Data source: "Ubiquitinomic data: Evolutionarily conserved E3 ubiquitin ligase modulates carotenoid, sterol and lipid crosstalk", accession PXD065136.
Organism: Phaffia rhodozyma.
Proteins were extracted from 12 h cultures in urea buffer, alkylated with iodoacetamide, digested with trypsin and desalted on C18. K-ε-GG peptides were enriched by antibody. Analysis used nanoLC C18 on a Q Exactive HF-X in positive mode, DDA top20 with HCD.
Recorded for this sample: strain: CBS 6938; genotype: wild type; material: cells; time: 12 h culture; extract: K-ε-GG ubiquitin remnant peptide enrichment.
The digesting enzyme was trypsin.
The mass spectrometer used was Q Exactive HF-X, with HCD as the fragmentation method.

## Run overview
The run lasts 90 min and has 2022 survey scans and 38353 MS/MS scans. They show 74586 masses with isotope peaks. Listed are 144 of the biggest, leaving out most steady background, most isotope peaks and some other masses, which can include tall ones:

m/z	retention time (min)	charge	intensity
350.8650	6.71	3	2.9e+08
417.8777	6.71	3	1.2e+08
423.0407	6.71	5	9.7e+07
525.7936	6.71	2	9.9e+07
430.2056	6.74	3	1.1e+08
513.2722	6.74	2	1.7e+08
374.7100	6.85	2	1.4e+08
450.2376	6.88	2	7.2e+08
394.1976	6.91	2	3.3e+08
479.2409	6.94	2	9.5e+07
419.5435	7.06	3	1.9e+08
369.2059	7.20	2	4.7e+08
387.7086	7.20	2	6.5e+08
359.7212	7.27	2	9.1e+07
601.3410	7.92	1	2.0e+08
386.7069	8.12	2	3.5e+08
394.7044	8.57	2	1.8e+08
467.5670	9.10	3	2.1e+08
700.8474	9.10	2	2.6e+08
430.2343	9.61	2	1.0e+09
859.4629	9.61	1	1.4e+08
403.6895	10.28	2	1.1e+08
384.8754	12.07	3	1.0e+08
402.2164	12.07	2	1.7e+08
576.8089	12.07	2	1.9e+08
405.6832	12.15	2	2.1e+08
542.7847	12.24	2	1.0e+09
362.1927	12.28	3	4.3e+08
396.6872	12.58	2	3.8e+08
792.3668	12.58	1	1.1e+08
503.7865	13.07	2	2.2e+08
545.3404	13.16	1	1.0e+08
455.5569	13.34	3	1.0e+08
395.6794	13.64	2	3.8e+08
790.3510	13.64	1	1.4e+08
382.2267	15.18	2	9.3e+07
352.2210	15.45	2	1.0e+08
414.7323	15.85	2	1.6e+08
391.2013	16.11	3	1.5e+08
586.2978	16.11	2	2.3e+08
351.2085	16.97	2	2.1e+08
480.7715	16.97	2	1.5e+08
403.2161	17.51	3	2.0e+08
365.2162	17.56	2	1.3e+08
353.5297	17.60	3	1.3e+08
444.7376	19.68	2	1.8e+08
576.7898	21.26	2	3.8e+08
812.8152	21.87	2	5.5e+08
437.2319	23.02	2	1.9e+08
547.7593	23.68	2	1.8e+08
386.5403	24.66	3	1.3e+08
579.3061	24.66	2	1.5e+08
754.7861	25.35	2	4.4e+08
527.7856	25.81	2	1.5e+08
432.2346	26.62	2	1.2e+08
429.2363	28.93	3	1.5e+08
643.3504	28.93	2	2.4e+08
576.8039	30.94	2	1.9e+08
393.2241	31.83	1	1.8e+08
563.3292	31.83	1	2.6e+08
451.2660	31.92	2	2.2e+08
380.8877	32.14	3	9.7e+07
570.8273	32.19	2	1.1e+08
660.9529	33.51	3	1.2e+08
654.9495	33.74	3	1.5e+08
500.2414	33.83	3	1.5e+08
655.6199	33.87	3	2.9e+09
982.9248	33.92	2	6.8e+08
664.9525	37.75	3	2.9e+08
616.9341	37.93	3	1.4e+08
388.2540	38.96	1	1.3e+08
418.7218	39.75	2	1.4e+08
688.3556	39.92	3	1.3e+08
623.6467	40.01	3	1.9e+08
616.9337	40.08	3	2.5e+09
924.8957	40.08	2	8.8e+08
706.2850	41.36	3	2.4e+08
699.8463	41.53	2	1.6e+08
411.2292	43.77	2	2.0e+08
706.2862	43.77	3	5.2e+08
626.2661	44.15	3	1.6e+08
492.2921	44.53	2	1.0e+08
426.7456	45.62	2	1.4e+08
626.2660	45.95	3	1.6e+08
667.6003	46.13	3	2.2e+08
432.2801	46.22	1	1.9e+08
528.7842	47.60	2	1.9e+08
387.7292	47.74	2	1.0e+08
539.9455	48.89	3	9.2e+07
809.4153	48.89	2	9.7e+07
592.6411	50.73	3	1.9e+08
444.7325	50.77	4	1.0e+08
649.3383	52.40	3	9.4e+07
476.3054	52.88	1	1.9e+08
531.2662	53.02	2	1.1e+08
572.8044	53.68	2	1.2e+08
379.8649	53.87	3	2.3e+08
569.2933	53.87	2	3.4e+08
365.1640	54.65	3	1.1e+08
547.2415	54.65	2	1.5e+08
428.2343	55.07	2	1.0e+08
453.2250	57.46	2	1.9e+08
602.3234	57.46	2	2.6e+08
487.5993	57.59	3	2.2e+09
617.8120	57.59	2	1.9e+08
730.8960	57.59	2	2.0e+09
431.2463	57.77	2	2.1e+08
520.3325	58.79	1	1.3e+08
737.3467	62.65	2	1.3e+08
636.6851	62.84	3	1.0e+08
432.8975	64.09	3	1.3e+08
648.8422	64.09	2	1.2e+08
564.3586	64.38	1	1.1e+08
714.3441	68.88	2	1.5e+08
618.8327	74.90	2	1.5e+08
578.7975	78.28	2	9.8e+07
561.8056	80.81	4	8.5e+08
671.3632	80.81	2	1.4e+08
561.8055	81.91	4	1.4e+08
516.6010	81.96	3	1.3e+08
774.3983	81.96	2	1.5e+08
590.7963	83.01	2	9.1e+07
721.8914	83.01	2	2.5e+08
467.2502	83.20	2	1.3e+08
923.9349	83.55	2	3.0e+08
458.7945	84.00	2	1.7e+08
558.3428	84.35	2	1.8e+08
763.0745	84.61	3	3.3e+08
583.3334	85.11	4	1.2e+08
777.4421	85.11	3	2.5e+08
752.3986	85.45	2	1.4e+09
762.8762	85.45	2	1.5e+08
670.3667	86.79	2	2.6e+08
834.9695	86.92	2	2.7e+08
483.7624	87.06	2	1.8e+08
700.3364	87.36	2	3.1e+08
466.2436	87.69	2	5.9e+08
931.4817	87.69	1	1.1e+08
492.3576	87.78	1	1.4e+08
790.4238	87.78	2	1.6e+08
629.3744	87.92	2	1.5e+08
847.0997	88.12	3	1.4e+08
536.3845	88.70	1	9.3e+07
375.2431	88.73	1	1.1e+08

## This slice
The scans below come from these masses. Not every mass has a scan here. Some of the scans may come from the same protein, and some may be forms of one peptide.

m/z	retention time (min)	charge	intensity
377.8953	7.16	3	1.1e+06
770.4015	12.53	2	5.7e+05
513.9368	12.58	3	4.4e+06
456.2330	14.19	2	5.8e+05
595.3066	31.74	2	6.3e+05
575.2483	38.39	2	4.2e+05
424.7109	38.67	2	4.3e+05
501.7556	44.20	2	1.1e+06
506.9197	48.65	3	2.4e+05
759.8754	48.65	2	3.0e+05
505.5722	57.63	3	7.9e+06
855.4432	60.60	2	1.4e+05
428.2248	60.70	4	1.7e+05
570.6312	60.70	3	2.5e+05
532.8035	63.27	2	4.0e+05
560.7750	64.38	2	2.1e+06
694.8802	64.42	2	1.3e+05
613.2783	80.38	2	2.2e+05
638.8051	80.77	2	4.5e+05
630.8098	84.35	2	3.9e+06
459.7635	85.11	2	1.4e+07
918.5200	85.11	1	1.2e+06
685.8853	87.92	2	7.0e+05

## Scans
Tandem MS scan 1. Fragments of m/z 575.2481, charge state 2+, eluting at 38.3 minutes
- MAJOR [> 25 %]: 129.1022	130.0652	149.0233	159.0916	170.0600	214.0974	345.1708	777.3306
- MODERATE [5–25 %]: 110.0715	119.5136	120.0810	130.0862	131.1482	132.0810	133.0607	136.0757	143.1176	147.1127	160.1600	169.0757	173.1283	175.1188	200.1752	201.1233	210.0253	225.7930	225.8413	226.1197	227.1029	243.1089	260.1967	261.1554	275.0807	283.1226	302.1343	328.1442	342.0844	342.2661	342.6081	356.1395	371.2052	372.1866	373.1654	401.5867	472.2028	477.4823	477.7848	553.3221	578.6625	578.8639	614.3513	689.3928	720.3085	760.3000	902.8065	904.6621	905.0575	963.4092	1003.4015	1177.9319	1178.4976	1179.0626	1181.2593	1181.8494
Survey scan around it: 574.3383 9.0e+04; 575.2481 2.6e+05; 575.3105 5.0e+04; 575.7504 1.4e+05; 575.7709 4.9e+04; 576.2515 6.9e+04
Putative peptide: WWGGC(cam)NQNK, 0.99
Peak assignments: y1 +K 147.1127 | y2 +N 261.1554 | y6 720.3085 | y7 +G 777.3306 | y8 +W 963.4092 | b2 +WW 373.1654 | y1-H2O 129.1022 | y1-NH3 130.0862 | y3-H2O 371.2052 | y3-NH3 372.1866 | y7-NH3 760.3000 | a2 345.1708 | internal GGC(cam) 275.0807 | Imm-W 159.0916

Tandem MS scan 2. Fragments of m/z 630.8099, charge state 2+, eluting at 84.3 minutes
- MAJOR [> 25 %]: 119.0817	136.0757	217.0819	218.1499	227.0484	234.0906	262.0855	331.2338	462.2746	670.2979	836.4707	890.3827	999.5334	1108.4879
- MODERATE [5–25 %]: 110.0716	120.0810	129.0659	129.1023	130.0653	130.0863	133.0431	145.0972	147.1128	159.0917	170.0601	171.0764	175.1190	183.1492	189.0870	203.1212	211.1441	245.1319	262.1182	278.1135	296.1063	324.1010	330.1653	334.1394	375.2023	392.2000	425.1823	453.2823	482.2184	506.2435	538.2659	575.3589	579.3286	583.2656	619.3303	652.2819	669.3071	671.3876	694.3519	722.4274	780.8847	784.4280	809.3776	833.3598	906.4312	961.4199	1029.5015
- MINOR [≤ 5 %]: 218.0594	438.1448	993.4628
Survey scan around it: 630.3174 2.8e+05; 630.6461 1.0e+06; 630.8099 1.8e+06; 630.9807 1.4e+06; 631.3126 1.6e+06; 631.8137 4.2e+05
Putative peptide: TC(cam)YNFIMLAK, 0.99
Peak assignments: y1 +K 147.1128 | y2 +A 218.1499 | y3 +L 331.2338 | y4 +M 462.2746 | y5 +I 575.3589 | y6 +F 722.4274 | y7 +N 836.4707 | y8 +Y 999.5334 | b2 +TC(cam) 262.0855 | y1-H2O 129.1023 | y1-NH3 130.0863 | a2 234.0906 | internal NFI 375.2023 | internal FIM 392.2000 | internal YNF 425.1823 | internal C(cam)YN 438.1448 | internal NFIM 506.2435 | internal YNFI 538.2659 | Imm-F 120.0810 | Imm-C(cam) 133.0431 | Imm-Y 136.0757

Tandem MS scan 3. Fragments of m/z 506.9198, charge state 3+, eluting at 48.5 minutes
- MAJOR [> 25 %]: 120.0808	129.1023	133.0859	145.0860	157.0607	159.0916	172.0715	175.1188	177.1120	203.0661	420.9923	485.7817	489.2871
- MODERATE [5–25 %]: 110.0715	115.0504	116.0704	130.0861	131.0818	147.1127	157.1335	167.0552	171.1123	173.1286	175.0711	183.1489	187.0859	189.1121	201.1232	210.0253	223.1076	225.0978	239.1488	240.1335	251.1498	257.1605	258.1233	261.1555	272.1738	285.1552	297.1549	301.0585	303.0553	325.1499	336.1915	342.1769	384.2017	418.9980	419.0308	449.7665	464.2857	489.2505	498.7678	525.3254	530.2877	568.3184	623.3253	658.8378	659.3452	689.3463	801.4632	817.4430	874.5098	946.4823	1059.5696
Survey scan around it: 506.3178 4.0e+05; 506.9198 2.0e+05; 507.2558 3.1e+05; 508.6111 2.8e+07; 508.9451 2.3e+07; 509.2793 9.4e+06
Putative peptide: SDAWLEKNEEAVK, 0.99
Peak assignments: y1 +K 147.1127 | y6 689.3463 | y7 +K 817.4430 | y8 +E 946.4823 | y9 +L 1059.5696 | y9^2 530.2877 | y10^2 +W 623.3253 | b2 +SD 203.0661 | y1-H2O 129.1023 | y1-NH3 130.0861 | a2 175.0711 | Imm-W 159.0916

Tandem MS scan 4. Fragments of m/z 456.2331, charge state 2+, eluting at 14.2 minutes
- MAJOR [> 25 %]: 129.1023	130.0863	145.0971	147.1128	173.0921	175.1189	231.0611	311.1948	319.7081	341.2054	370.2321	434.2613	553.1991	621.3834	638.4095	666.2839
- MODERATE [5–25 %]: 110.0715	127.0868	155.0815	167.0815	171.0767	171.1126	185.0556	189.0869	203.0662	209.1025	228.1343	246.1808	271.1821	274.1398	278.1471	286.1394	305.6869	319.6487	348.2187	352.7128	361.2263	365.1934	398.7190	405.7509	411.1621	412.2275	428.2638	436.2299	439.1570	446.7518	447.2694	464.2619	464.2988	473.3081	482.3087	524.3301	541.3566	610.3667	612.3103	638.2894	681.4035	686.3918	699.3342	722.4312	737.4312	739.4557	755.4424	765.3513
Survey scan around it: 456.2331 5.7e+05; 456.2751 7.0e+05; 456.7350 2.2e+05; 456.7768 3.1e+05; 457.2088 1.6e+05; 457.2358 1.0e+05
Putative peptide: DDAHNLVK, 0.99
Peak assignments: y1 +K 147.1128 | y2 +V 246.1808 | y4 +NL 473.3081 | y5 +H 610.3667 | y5^2 305.6869 | y6 +A 681.4035 | y6^2 341.2054 | y7^2 +D 398.7190 | b2 +DD 231.0611 | b4 +AH 439.1570 | b5 +N 553.1991 | b6 +L 666.2839 | b7 +V 765.3513 | y1-H2O 129.1023 | y1-NH3 130.0863 | a2 203.0662 | a4 411.1621 | a6 638.2894 | internal HNL 365.1934 | internal AHNL 436.2299 | internal HNLV 464.2619 | Imm-H 110.0715

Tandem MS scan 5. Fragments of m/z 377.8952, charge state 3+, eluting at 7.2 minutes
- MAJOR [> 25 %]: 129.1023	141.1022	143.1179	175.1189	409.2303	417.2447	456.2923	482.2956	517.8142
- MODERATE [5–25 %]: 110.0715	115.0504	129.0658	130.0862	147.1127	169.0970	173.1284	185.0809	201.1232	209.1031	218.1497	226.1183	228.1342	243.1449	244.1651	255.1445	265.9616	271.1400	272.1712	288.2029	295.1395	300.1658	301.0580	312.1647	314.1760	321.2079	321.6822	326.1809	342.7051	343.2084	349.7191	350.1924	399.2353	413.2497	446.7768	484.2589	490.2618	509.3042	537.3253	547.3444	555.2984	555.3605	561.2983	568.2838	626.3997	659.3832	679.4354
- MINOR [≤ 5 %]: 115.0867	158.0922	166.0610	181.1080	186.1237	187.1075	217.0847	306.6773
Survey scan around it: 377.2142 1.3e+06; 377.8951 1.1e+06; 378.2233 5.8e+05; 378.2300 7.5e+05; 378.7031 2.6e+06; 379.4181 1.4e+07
Putative peptide: unidentified

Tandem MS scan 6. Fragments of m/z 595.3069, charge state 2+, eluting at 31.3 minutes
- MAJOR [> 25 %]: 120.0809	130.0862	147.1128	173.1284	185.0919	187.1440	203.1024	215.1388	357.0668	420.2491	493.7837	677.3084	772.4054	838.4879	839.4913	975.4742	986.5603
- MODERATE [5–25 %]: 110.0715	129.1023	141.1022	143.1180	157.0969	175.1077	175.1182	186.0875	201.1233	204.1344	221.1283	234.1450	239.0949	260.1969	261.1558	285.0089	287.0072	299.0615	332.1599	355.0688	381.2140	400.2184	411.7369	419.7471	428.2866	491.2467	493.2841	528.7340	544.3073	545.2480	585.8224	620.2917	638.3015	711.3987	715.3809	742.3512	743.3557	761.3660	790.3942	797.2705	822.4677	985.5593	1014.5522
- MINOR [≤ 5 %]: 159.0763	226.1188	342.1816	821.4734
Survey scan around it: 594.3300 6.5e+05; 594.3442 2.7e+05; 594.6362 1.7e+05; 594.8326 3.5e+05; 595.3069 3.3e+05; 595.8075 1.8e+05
Putative peptide: TLGQLGEQSEK, 0.99
Peak assignments: y1 +K 147.1128 | y4 +QSE 491.2467 | y5 +E 620.2917 | y6 +G 677.3084 | y7 +L 790.3942 | y9 +GQ 975.4742 | b2 +TL 215.1388 | b4 +GQ 400.2184 | y1-H2O 129.1023 | y1-NH3 130.0862 | a2 187.1440

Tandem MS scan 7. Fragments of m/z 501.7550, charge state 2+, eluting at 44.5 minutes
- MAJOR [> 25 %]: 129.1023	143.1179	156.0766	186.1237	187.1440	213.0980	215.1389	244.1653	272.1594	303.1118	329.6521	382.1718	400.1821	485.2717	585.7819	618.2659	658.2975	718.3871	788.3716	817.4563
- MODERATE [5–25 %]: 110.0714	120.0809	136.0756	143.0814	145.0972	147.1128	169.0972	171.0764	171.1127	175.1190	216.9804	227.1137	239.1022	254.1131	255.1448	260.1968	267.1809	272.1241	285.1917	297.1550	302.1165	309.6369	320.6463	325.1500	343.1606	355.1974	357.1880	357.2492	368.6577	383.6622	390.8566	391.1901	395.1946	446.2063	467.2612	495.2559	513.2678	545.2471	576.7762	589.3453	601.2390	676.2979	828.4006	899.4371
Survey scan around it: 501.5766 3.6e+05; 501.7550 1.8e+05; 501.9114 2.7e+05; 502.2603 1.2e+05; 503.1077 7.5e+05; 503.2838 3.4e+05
Putative peptide: TLGIPC(cam)EGR, 0.95
Peak assignments: y1 +R 175.1190 | y5 618.2659 | y5^2 309.6369 | y7 +GI 788.3716 | b2 +TL 215.1389 | b3 +G 272.1594 | y5-NH3 601.2390 | a2 187.1440 | a3 244.1653
Probable co-eluting peptide: GKVEGLFPR [z=2] - b2 186.1237 | b3 285.1917 | y5 589.3453 | y6 718.3871 | y7 817.4563

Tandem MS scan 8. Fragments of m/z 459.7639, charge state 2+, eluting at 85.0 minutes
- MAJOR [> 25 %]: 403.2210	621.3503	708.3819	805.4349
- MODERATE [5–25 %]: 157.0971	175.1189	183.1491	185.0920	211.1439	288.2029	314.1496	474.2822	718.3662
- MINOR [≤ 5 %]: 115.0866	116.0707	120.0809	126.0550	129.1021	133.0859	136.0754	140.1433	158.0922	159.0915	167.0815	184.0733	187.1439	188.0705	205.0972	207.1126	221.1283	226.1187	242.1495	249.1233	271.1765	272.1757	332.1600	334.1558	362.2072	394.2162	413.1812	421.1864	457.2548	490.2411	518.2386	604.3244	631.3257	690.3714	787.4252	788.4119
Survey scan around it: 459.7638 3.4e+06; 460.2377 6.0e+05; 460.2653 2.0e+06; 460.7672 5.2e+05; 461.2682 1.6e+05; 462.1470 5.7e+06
Putative peptide: IPSFWLR, 0.99
Peak assignments: y1 +R 175.1189 | y2 +L 288.2029 | y3 +W 474.2822 | y4 +F 621.3503 | y5 +S 708.3819 | y6 +P 805.4349 | y6^2 403.2210 | b2 +IP 211.1439 | b5 +SFW 631.3257 | y1-NH3 158.0922 | y2-NH3 271.1765 | y3-NH3 457.2548 | y4-NH3 604.3244 | y5-H2O 690.3714 | y6-H2O 787.4252 | y6-NH3 788.4119 | y6-H2O^2 394.2162 | a2 183.1491 | internal PS-CO 157.0971 | internal PS-H2O 167.0815 | internal PS 185.0920 | internal PSF-H2O 314.1496 | internal PSF 332.1600 | internal FW 334.1558 | internal SFW 421.1864 | internal PSFW 518.2386 | Imm-F 120.0809 | Imm-W 159.0915

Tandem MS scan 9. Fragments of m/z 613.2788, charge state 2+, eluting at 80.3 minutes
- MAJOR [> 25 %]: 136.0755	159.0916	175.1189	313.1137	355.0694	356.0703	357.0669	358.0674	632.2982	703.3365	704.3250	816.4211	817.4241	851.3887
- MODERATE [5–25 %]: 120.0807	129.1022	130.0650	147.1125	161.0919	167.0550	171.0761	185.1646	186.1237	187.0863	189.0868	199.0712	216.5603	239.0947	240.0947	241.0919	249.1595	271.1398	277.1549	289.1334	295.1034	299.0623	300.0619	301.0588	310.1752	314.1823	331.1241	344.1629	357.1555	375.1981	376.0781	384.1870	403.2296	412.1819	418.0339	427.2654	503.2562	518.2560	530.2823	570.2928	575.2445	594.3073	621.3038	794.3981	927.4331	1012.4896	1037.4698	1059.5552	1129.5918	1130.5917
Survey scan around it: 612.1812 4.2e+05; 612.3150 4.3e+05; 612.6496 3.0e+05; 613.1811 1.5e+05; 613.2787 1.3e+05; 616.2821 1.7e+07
Putative peptide: TSWFGEDLDR, 0.99
Peak assignments: y1 +R 175.1189 | y3 +LD 403.2296 | y4 +D 518.2560 | y6 +GE 704.3250 | y7 +F 851.3887 | y8 +W 1037.4698 | b2 +TS 189.0868 | b2-H2O 171.0761 | b3-H2O 357.1555 | a2 161.0919 | Imm-F 120.0807 | Imm-W 159.0916

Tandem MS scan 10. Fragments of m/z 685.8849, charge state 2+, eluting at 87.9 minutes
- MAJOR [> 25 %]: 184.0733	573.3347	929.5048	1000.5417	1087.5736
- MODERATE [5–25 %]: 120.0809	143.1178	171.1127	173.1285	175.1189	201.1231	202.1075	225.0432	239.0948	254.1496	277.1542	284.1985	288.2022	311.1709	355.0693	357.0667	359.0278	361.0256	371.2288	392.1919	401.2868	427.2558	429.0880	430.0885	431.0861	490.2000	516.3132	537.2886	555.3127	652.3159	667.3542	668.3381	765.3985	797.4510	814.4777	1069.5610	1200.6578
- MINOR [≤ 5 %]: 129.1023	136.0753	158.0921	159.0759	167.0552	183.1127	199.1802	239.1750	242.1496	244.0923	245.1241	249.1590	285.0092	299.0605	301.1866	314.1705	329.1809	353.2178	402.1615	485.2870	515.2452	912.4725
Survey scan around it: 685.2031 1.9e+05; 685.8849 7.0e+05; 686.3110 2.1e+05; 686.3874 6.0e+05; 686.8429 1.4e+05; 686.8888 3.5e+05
Putative peptide: GLISADQLGDLLR, 0.99
Peak assignments: y1 +R 175.1189 | y2 +L 288.2022 | y3 +L 401.2868 | y4 +D 516.3132 | y5 +G 573.3347 | y7 +QL 814.4777 | y8 +D 929.5048 | y9 +A 1000.5417 | y10 +S 1087.5736 | y11 +I 1200.6578 | b2 +GL 171.1127 | b3 +I 284.1985 | b4 +S 371.2288 | y1-NH3 158.0921 | y7-NH3 797.4510 | y8-NH3 912.4725 | y10-H2O 1069.5610 | b4-H2O 353.2178 | a2 143.1178 | internal SA 159.0759 | internal IS-CO 173.1285 | internal IS-H2O 183.1127 | internal IS 201.1231 | internal QL 242.1496 | internal DQ 244.0923 | internal SADQ 402.1615

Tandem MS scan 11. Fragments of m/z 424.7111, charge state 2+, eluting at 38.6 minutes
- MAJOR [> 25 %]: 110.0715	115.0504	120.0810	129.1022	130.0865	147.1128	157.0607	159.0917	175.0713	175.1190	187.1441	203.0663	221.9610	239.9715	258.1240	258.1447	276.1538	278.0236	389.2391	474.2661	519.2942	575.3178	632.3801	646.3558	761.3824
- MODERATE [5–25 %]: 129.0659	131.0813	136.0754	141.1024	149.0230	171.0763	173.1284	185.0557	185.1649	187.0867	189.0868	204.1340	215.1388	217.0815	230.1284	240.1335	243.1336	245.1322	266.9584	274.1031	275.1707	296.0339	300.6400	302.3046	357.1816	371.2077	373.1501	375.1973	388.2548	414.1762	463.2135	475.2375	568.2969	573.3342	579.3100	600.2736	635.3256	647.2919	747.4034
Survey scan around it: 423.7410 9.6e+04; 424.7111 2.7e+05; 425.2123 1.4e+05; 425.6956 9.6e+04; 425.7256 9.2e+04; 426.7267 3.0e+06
Compared with scan 3, this peptide measures about 670.33 Da lighter. The peaks in common include scan 3's b2 and y1. Shifted by that mass: that scan's y8 to 276.1538 (y2 here), y9 to 389.2391 (y3 here).
Putative peptide: SDAWLEK, 0.99
Peak assignments: y1 +K 147.1128 | y2 +E 276.1538 | y3 +L 389.2391 | y4 +W 575.3178 | y5 +A 646.3558 | y6 +D 761.3824 | b2 +SD 203.0663 | b3 +A 274.1031 | y1-H2O 129.1022 | y1-NH3 130.0865 | y2-H2O 258.1447 | b2-H2O 185.0557 | a2 175.0713 | internal AWL 371.2077 | internal DAW 373.1501 | Imm-W 159.0917

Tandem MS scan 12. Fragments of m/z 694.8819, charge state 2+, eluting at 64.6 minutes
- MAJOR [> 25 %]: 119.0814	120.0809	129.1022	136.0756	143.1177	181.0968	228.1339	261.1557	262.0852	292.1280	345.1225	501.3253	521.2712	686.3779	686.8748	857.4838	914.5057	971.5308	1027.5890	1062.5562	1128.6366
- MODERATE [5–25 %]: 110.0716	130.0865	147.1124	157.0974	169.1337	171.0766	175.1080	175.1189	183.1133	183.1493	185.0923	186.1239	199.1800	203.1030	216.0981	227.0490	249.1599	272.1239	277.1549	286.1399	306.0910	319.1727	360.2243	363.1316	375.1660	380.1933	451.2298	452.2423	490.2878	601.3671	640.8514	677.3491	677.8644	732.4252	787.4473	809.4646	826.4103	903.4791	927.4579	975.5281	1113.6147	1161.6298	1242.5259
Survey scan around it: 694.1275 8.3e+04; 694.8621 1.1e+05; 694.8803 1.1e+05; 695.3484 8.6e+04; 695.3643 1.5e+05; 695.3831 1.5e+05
Putative peptide: LNVSGWK(gg)TLEK, 0.99
Peak assignments: y1 +K 147.1124 | y4 +TLE 490.2878 | y5 +K(gg) 732.4252 | y7 +GW 975.5281 | y8 +S 1062.5562 | y9 +V 1161.6298 | b2 +LN 228.1339 | b9 1113.6147 | y1-H2O 129.1022 | y1-NH3 130.0865 | prec-NH3^2 686.3779 | prec-NH3^2+i 686.8748
Probable co-eluting peptide: TC(cam)TIGPNTLIGSR [z=2] - y1 175.1189 | b2 262.0852 | y3 319.1727 | b3 363.1316 | y8 857.4838 | y9 914.5057 | y10 1027.5890 | y11 1128.6366

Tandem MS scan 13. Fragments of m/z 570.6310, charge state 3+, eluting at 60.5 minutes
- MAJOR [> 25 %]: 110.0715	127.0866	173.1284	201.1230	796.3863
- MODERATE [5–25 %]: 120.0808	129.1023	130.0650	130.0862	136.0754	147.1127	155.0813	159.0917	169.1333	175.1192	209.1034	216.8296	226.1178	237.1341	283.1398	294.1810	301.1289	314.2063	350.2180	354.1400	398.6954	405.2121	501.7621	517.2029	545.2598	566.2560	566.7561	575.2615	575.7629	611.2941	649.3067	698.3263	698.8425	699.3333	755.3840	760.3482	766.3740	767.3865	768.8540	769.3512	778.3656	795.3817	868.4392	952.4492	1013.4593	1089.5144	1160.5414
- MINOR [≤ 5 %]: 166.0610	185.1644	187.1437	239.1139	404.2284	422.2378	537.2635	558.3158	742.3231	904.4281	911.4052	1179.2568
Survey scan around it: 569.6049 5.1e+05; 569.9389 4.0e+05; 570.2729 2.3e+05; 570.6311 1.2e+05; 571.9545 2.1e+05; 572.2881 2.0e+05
Putative peptide: SILVHAHWTQDQFK, 0.99
Peak assignments: y1 +K 147.1127 | y2 +F 294.1810 | y3 +Q 422.2378 | y4 +D 537.2635 | y6 +TQ 766.3740 | y7 +W 952.4492 | y8 +H 1089.5144 | y8^2 545.2598 | y9 +A 1160.5414 | y10^2 +H 649.3067 | y11^2 +V 698.8425 | y12^2 +L 755.3840 | b2 +SI 201.1230 | b3 +L 314.2063 | y1-H2O 129.1023 | y1-NH3 130.0862 | y3-H2O 404.2284 | y3-NH3 405.2121 | a2 173.1284 | internal HA 209.1034 | internal VH 237.1341 | internal LVH 350.2180 | Imm-H 110.0715 | Imm-F 120.0808 | Imm-W 159.0917

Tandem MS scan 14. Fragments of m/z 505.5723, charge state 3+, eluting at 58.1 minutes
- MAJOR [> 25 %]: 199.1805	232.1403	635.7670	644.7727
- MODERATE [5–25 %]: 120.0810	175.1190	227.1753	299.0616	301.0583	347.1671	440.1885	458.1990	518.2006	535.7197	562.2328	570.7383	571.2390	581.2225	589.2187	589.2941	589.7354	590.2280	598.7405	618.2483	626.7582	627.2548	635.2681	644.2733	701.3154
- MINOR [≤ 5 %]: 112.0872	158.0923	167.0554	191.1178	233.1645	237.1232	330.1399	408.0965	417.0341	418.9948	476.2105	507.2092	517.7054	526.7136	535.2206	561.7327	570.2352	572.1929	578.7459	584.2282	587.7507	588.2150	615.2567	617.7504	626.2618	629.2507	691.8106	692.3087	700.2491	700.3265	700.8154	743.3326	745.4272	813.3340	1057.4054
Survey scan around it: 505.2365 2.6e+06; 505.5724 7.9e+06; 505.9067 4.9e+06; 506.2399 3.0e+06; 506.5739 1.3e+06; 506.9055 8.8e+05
Putative peptide: none found

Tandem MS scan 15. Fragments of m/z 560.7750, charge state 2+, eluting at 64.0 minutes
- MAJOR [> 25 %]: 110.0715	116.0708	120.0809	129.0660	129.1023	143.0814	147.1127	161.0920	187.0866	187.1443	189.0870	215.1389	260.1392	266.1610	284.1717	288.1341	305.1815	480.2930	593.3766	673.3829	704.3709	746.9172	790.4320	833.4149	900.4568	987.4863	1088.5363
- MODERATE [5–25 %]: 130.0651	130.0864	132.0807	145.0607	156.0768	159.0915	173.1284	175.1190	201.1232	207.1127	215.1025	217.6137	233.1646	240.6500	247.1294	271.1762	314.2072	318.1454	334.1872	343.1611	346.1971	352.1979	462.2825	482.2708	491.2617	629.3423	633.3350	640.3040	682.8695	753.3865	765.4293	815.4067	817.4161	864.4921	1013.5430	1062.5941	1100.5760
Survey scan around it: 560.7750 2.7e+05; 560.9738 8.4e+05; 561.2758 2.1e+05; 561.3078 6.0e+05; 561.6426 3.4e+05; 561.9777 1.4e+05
Putative peptide: TWEAAAWTGK, 0.99
Peak assignments: y1 +K 147.1127 | y3 +TG 305.1815 | y4 +W 491.2617 | y6 +AA 633.3350 | y7 +A 704.3709 | y8 +E 833.4149 | b2 +TW 288.1341 | y1-H2O 129.1023 | y1-NH3 130.0864 | y8-H2O 815.4067 | a2 260.1392 | internal EAAA 343.1611 | Imm-W 159.0915

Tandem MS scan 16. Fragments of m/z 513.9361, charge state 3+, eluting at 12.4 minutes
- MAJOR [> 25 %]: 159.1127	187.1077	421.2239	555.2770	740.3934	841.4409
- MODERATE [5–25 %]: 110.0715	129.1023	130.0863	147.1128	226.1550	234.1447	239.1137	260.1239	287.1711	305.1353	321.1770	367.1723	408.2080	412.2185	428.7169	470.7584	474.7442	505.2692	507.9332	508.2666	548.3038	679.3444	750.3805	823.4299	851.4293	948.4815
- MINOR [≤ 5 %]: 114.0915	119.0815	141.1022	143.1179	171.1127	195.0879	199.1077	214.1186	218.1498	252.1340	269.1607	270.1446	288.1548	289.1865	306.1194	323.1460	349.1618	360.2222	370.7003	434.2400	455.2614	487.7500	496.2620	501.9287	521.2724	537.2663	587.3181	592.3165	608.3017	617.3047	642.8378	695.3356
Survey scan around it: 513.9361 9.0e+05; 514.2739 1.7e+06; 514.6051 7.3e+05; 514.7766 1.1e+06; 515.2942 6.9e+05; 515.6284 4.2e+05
Putative peptide: HTQPKPTAMSTAAAK, 0.99
Peak assignments: y1 +K 147.1128 | y2 +A 218.1498 | y3 +A 289.1865 | y4 +A 360.2222 | y6 +ST 548.3038 | y7 +M 679.3444 | y8 +A 750.3805 | y9 +T 851.4293 | y10 +P 948.4815 | y10^2 474.7442 | y12^2 +PK 587.3181 | b2 +HT 239.1137 | b3 +Q 367.1723 | b5 +PK 592.3165 | y1-H2O 129.1023 | y1-NH3 130.0863 | y13-NH3^2 642.8378 | b3-H2O 349.1618 | b9-H2O^2 487.7500 | b12-H2O^2 617.3047 | prec-H2O^3 507.9332 | internal AAA 214.1186 | internal PTA-H2O 252.1340 | internal STA 260.1239 | internal PTA 270.1446 | internal TQPK 455.2614 | Imm-H 110.0715 | prec-H2O^3+i 508.2666

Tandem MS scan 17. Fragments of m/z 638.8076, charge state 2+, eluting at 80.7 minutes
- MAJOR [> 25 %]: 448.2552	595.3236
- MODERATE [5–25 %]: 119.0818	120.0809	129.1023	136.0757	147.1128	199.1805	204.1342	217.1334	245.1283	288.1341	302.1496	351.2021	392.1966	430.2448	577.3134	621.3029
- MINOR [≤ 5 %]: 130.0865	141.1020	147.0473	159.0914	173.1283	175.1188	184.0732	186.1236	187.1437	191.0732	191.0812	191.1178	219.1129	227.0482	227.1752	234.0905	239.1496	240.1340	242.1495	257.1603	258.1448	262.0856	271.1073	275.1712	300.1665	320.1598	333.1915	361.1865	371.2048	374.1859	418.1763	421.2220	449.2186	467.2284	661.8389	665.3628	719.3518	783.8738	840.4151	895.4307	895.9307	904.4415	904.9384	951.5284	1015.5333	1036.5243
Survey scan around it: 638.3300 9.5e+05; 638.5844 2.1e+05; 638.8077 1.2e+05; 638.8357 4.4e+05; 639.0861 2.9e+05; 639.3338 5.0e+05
Relative to scan 2, this peptide measures about 16.00 Da heavier. Recurring here: scan 2's b2 and y1. Shifted by that mass: scan 2's y8 to 1015.5333.
Putative peptide: TC(cam)YNFIM(ox)LAK, 0.60
Peak assignments: y1 +K 147.1128 | y8 1015.5333 | b2 +TC(cam) 262.0856 | y1-H2O 129.1023 | y1-NH3 130.0865 | y8-CH4SO 951.5284 | a2 234.0905 | Imm-F 120.0809 | Imm-Y 136.0757

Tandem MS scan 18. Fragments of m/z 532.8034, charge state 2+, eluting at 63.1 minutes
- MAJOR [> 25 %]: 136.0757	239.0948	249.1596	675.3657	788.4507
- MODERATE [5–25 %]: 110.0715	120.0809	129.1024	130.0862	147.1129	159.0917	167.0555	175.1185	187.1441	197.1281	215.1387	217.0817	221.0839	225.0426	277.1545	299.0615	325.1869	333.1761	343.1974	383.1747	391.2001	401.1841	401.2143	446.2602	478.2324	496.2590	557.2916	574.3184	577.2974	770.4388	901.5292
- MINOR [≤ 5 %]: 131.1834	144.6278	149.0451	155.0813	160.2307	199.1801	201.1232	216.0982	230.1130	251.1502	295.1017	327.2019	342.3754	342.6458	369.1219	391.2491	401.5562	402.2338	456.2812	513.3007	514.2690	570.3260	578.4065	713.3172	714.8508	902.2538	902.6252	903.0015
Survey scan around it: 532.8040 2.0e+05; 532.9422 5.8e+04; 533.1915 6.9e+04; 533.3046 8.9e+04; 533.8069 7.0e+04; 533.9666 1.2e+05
Putative peptide: YILTQLGEK, 0.99
Peak assignments: y1 +K 147.1129 | y3 +GE 333.1761 | y4 +L 446.2602 | y5 +Q 574.3184 | y6 +T 675.3657 | y7 +L 788.4507 | y8 +I 901.5292 | b2 +YI 277.1545 | y1-H2O 129.1024 | y1-NH3 130.0862 | y5-NH3 557.2916 | y7-H2O 770.4388 | a2 249.1596 | internal LT-CO 187.1441 | internal LT-H2O 197.1281 | internal LT 215.1387 | internal TQ 230.1130 | internal LTQ-H2O 325.1869 | internal LTQ 343.1974 | internal ILTQ 456.2812 | Imm-Y 136.0757

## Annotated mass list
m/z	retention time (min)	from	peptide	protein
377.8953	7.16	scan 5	unlabelled	-
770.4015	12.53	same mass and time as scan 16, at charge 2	HTQPKPTAMSTAAAK	DNA replication factor/protein phosphatase inhibitor SET/SPR-2 (A0A0F7SWA8)
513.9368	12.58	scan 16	HTQPKPTAMSTAAAK	DNA replication factor/protein phosphatase inhibitor SET/SPR-2 (A0A0F7SWA8)
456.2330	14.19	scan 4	DDAHNLVK	DNA replication factor/protein phosphatase inhibitor SET/SPR-2 (A0A0F7SWA8)
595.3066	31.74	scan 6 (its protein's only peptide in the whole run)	TLGQLGEQSEK	SNAP-25 (Synaptosome-associated protein) component of SNARE complex (A0A0F7SIM4) (rests on one peptide)
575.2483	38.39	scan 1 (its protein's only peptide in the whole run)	WWGGC(cam)NQNK	COX assembly mitochondrial protein (A0A0F7SQN7) (rests on one peptide)
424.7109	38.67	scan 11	SDAWLEK	DNA replication factor/protein phosphatase inhibitor SET/SPR-2 (A0A0F7SWA8)
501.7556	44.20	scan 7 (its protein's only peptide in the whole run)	TLGIPC(cam)EGR	Uncharacterized protein (A0A0F7SP89) (rests on one peptide)
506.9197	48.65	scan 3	SDAWLEKNEEAVK	DNA replication factor/protein phosphatase inhibitor SET/SPR-2 (A0A0F7SWA8)
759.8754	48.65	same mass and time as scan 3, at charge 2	SDAWLEKNEEAVK	DNA replication factor/protein phosphatase inhibitor SET/SPR-2 (A0A0F7SWA8)
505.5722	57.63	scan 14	unlabelled	-
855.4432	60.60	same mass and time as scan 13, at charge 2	SILVHAHWTQDQFK	Probable methionine--tRNA ligase, mitochondrial (A0A0F7SLD5)
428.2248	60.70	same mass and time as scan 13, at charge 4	SILVHAHWTQDQFK	Probable methionine--tRNA ligase, mitochondrial (A0A0F7SLD5)
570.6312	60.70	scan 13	SILVHAHWTQDQFK	Probable methionine--tRNA ligase, mitochondrial (A0A0F7SLD5)
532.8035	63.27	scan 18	YILTQLGEK	Myosin regulatory light chain cdc4 (A0A0F7SI73)
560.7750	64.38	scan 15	TWEAAAWTGK	Probable methionine--tRNA ligase, mitochondrial (A0A0F7SLD5)
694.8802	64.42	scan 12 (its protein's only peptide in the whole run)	LNVSGWK(gg)TLEK	Leucine rich repeat proteins, some proteins contain F-box (A0A0F7SHQ7) (rests on one peptide)
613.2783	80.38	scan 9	TSWFGEDLDR	Peptidyl-prolyl cis-trans isomerase-like 2 (A0A0F7SH51)
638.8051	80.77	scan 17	TC(cam)YNFIM(ox)LAK (uncertain)	Peptidyl-prolyl cis-trans isomerase-like 2 (A0A0F7SH51), if the peptide is right
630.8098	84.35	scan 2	TC(cam)YNFIMLAK	Peptidyl-prolyl cis-trans isomerase-like 2 (A0A0F7SH51)
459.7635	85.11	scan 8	IPSFWLR	DNA replication factor/protein phosphatase inhibitor SET/SPR-2 (A0A0F7SWA8)
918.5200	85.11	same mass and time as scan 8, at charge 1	IPSFWLR	DNA replication factor/protein phosphatase inhibitor SET/SPR-2 (A0A0F7SWA8)
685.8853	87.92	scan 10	GLISADQLGDLLR	Myosin regulatory light chain cdc4 (A0A0F7SI73)

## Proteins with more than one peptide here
- Scans 2 and 9: 2 peptides of Peptidyl-prolyl cis-trans isomerase-like 2 (A0A0F7SH51, Phaffia rhodozyma). These scans cover residues 334-343 and 507-516 of its 595 residues. Scan 17 may belong here too.
- Scans 3, 4, 8, 11 and 16: 5 peptides of DNA replication factor/protein phosphatase inhibitor SET/SPR-2 (A0A0F7SWA8, Phaffia rhodozyma). These scans cover residues 12-26, 35-47, 82-88 and 177-184 of its 270 residues.
- Scans 10 and 18: 2 peptides of Myosin regulatory light chain cdc4 (A0A0F7SI73, Phaffia rhodozyma). These scans cover residues 24-36 and 104-112 of its 145 residues.
- Scans 13 and 15: 2 peptides of Probable methionine--tRNA ligase, mitochondrial (A0A0F7SLD5, Phaffia rhodozyma). These scans cover residues 337-350 and 546-555 of its 585 residues.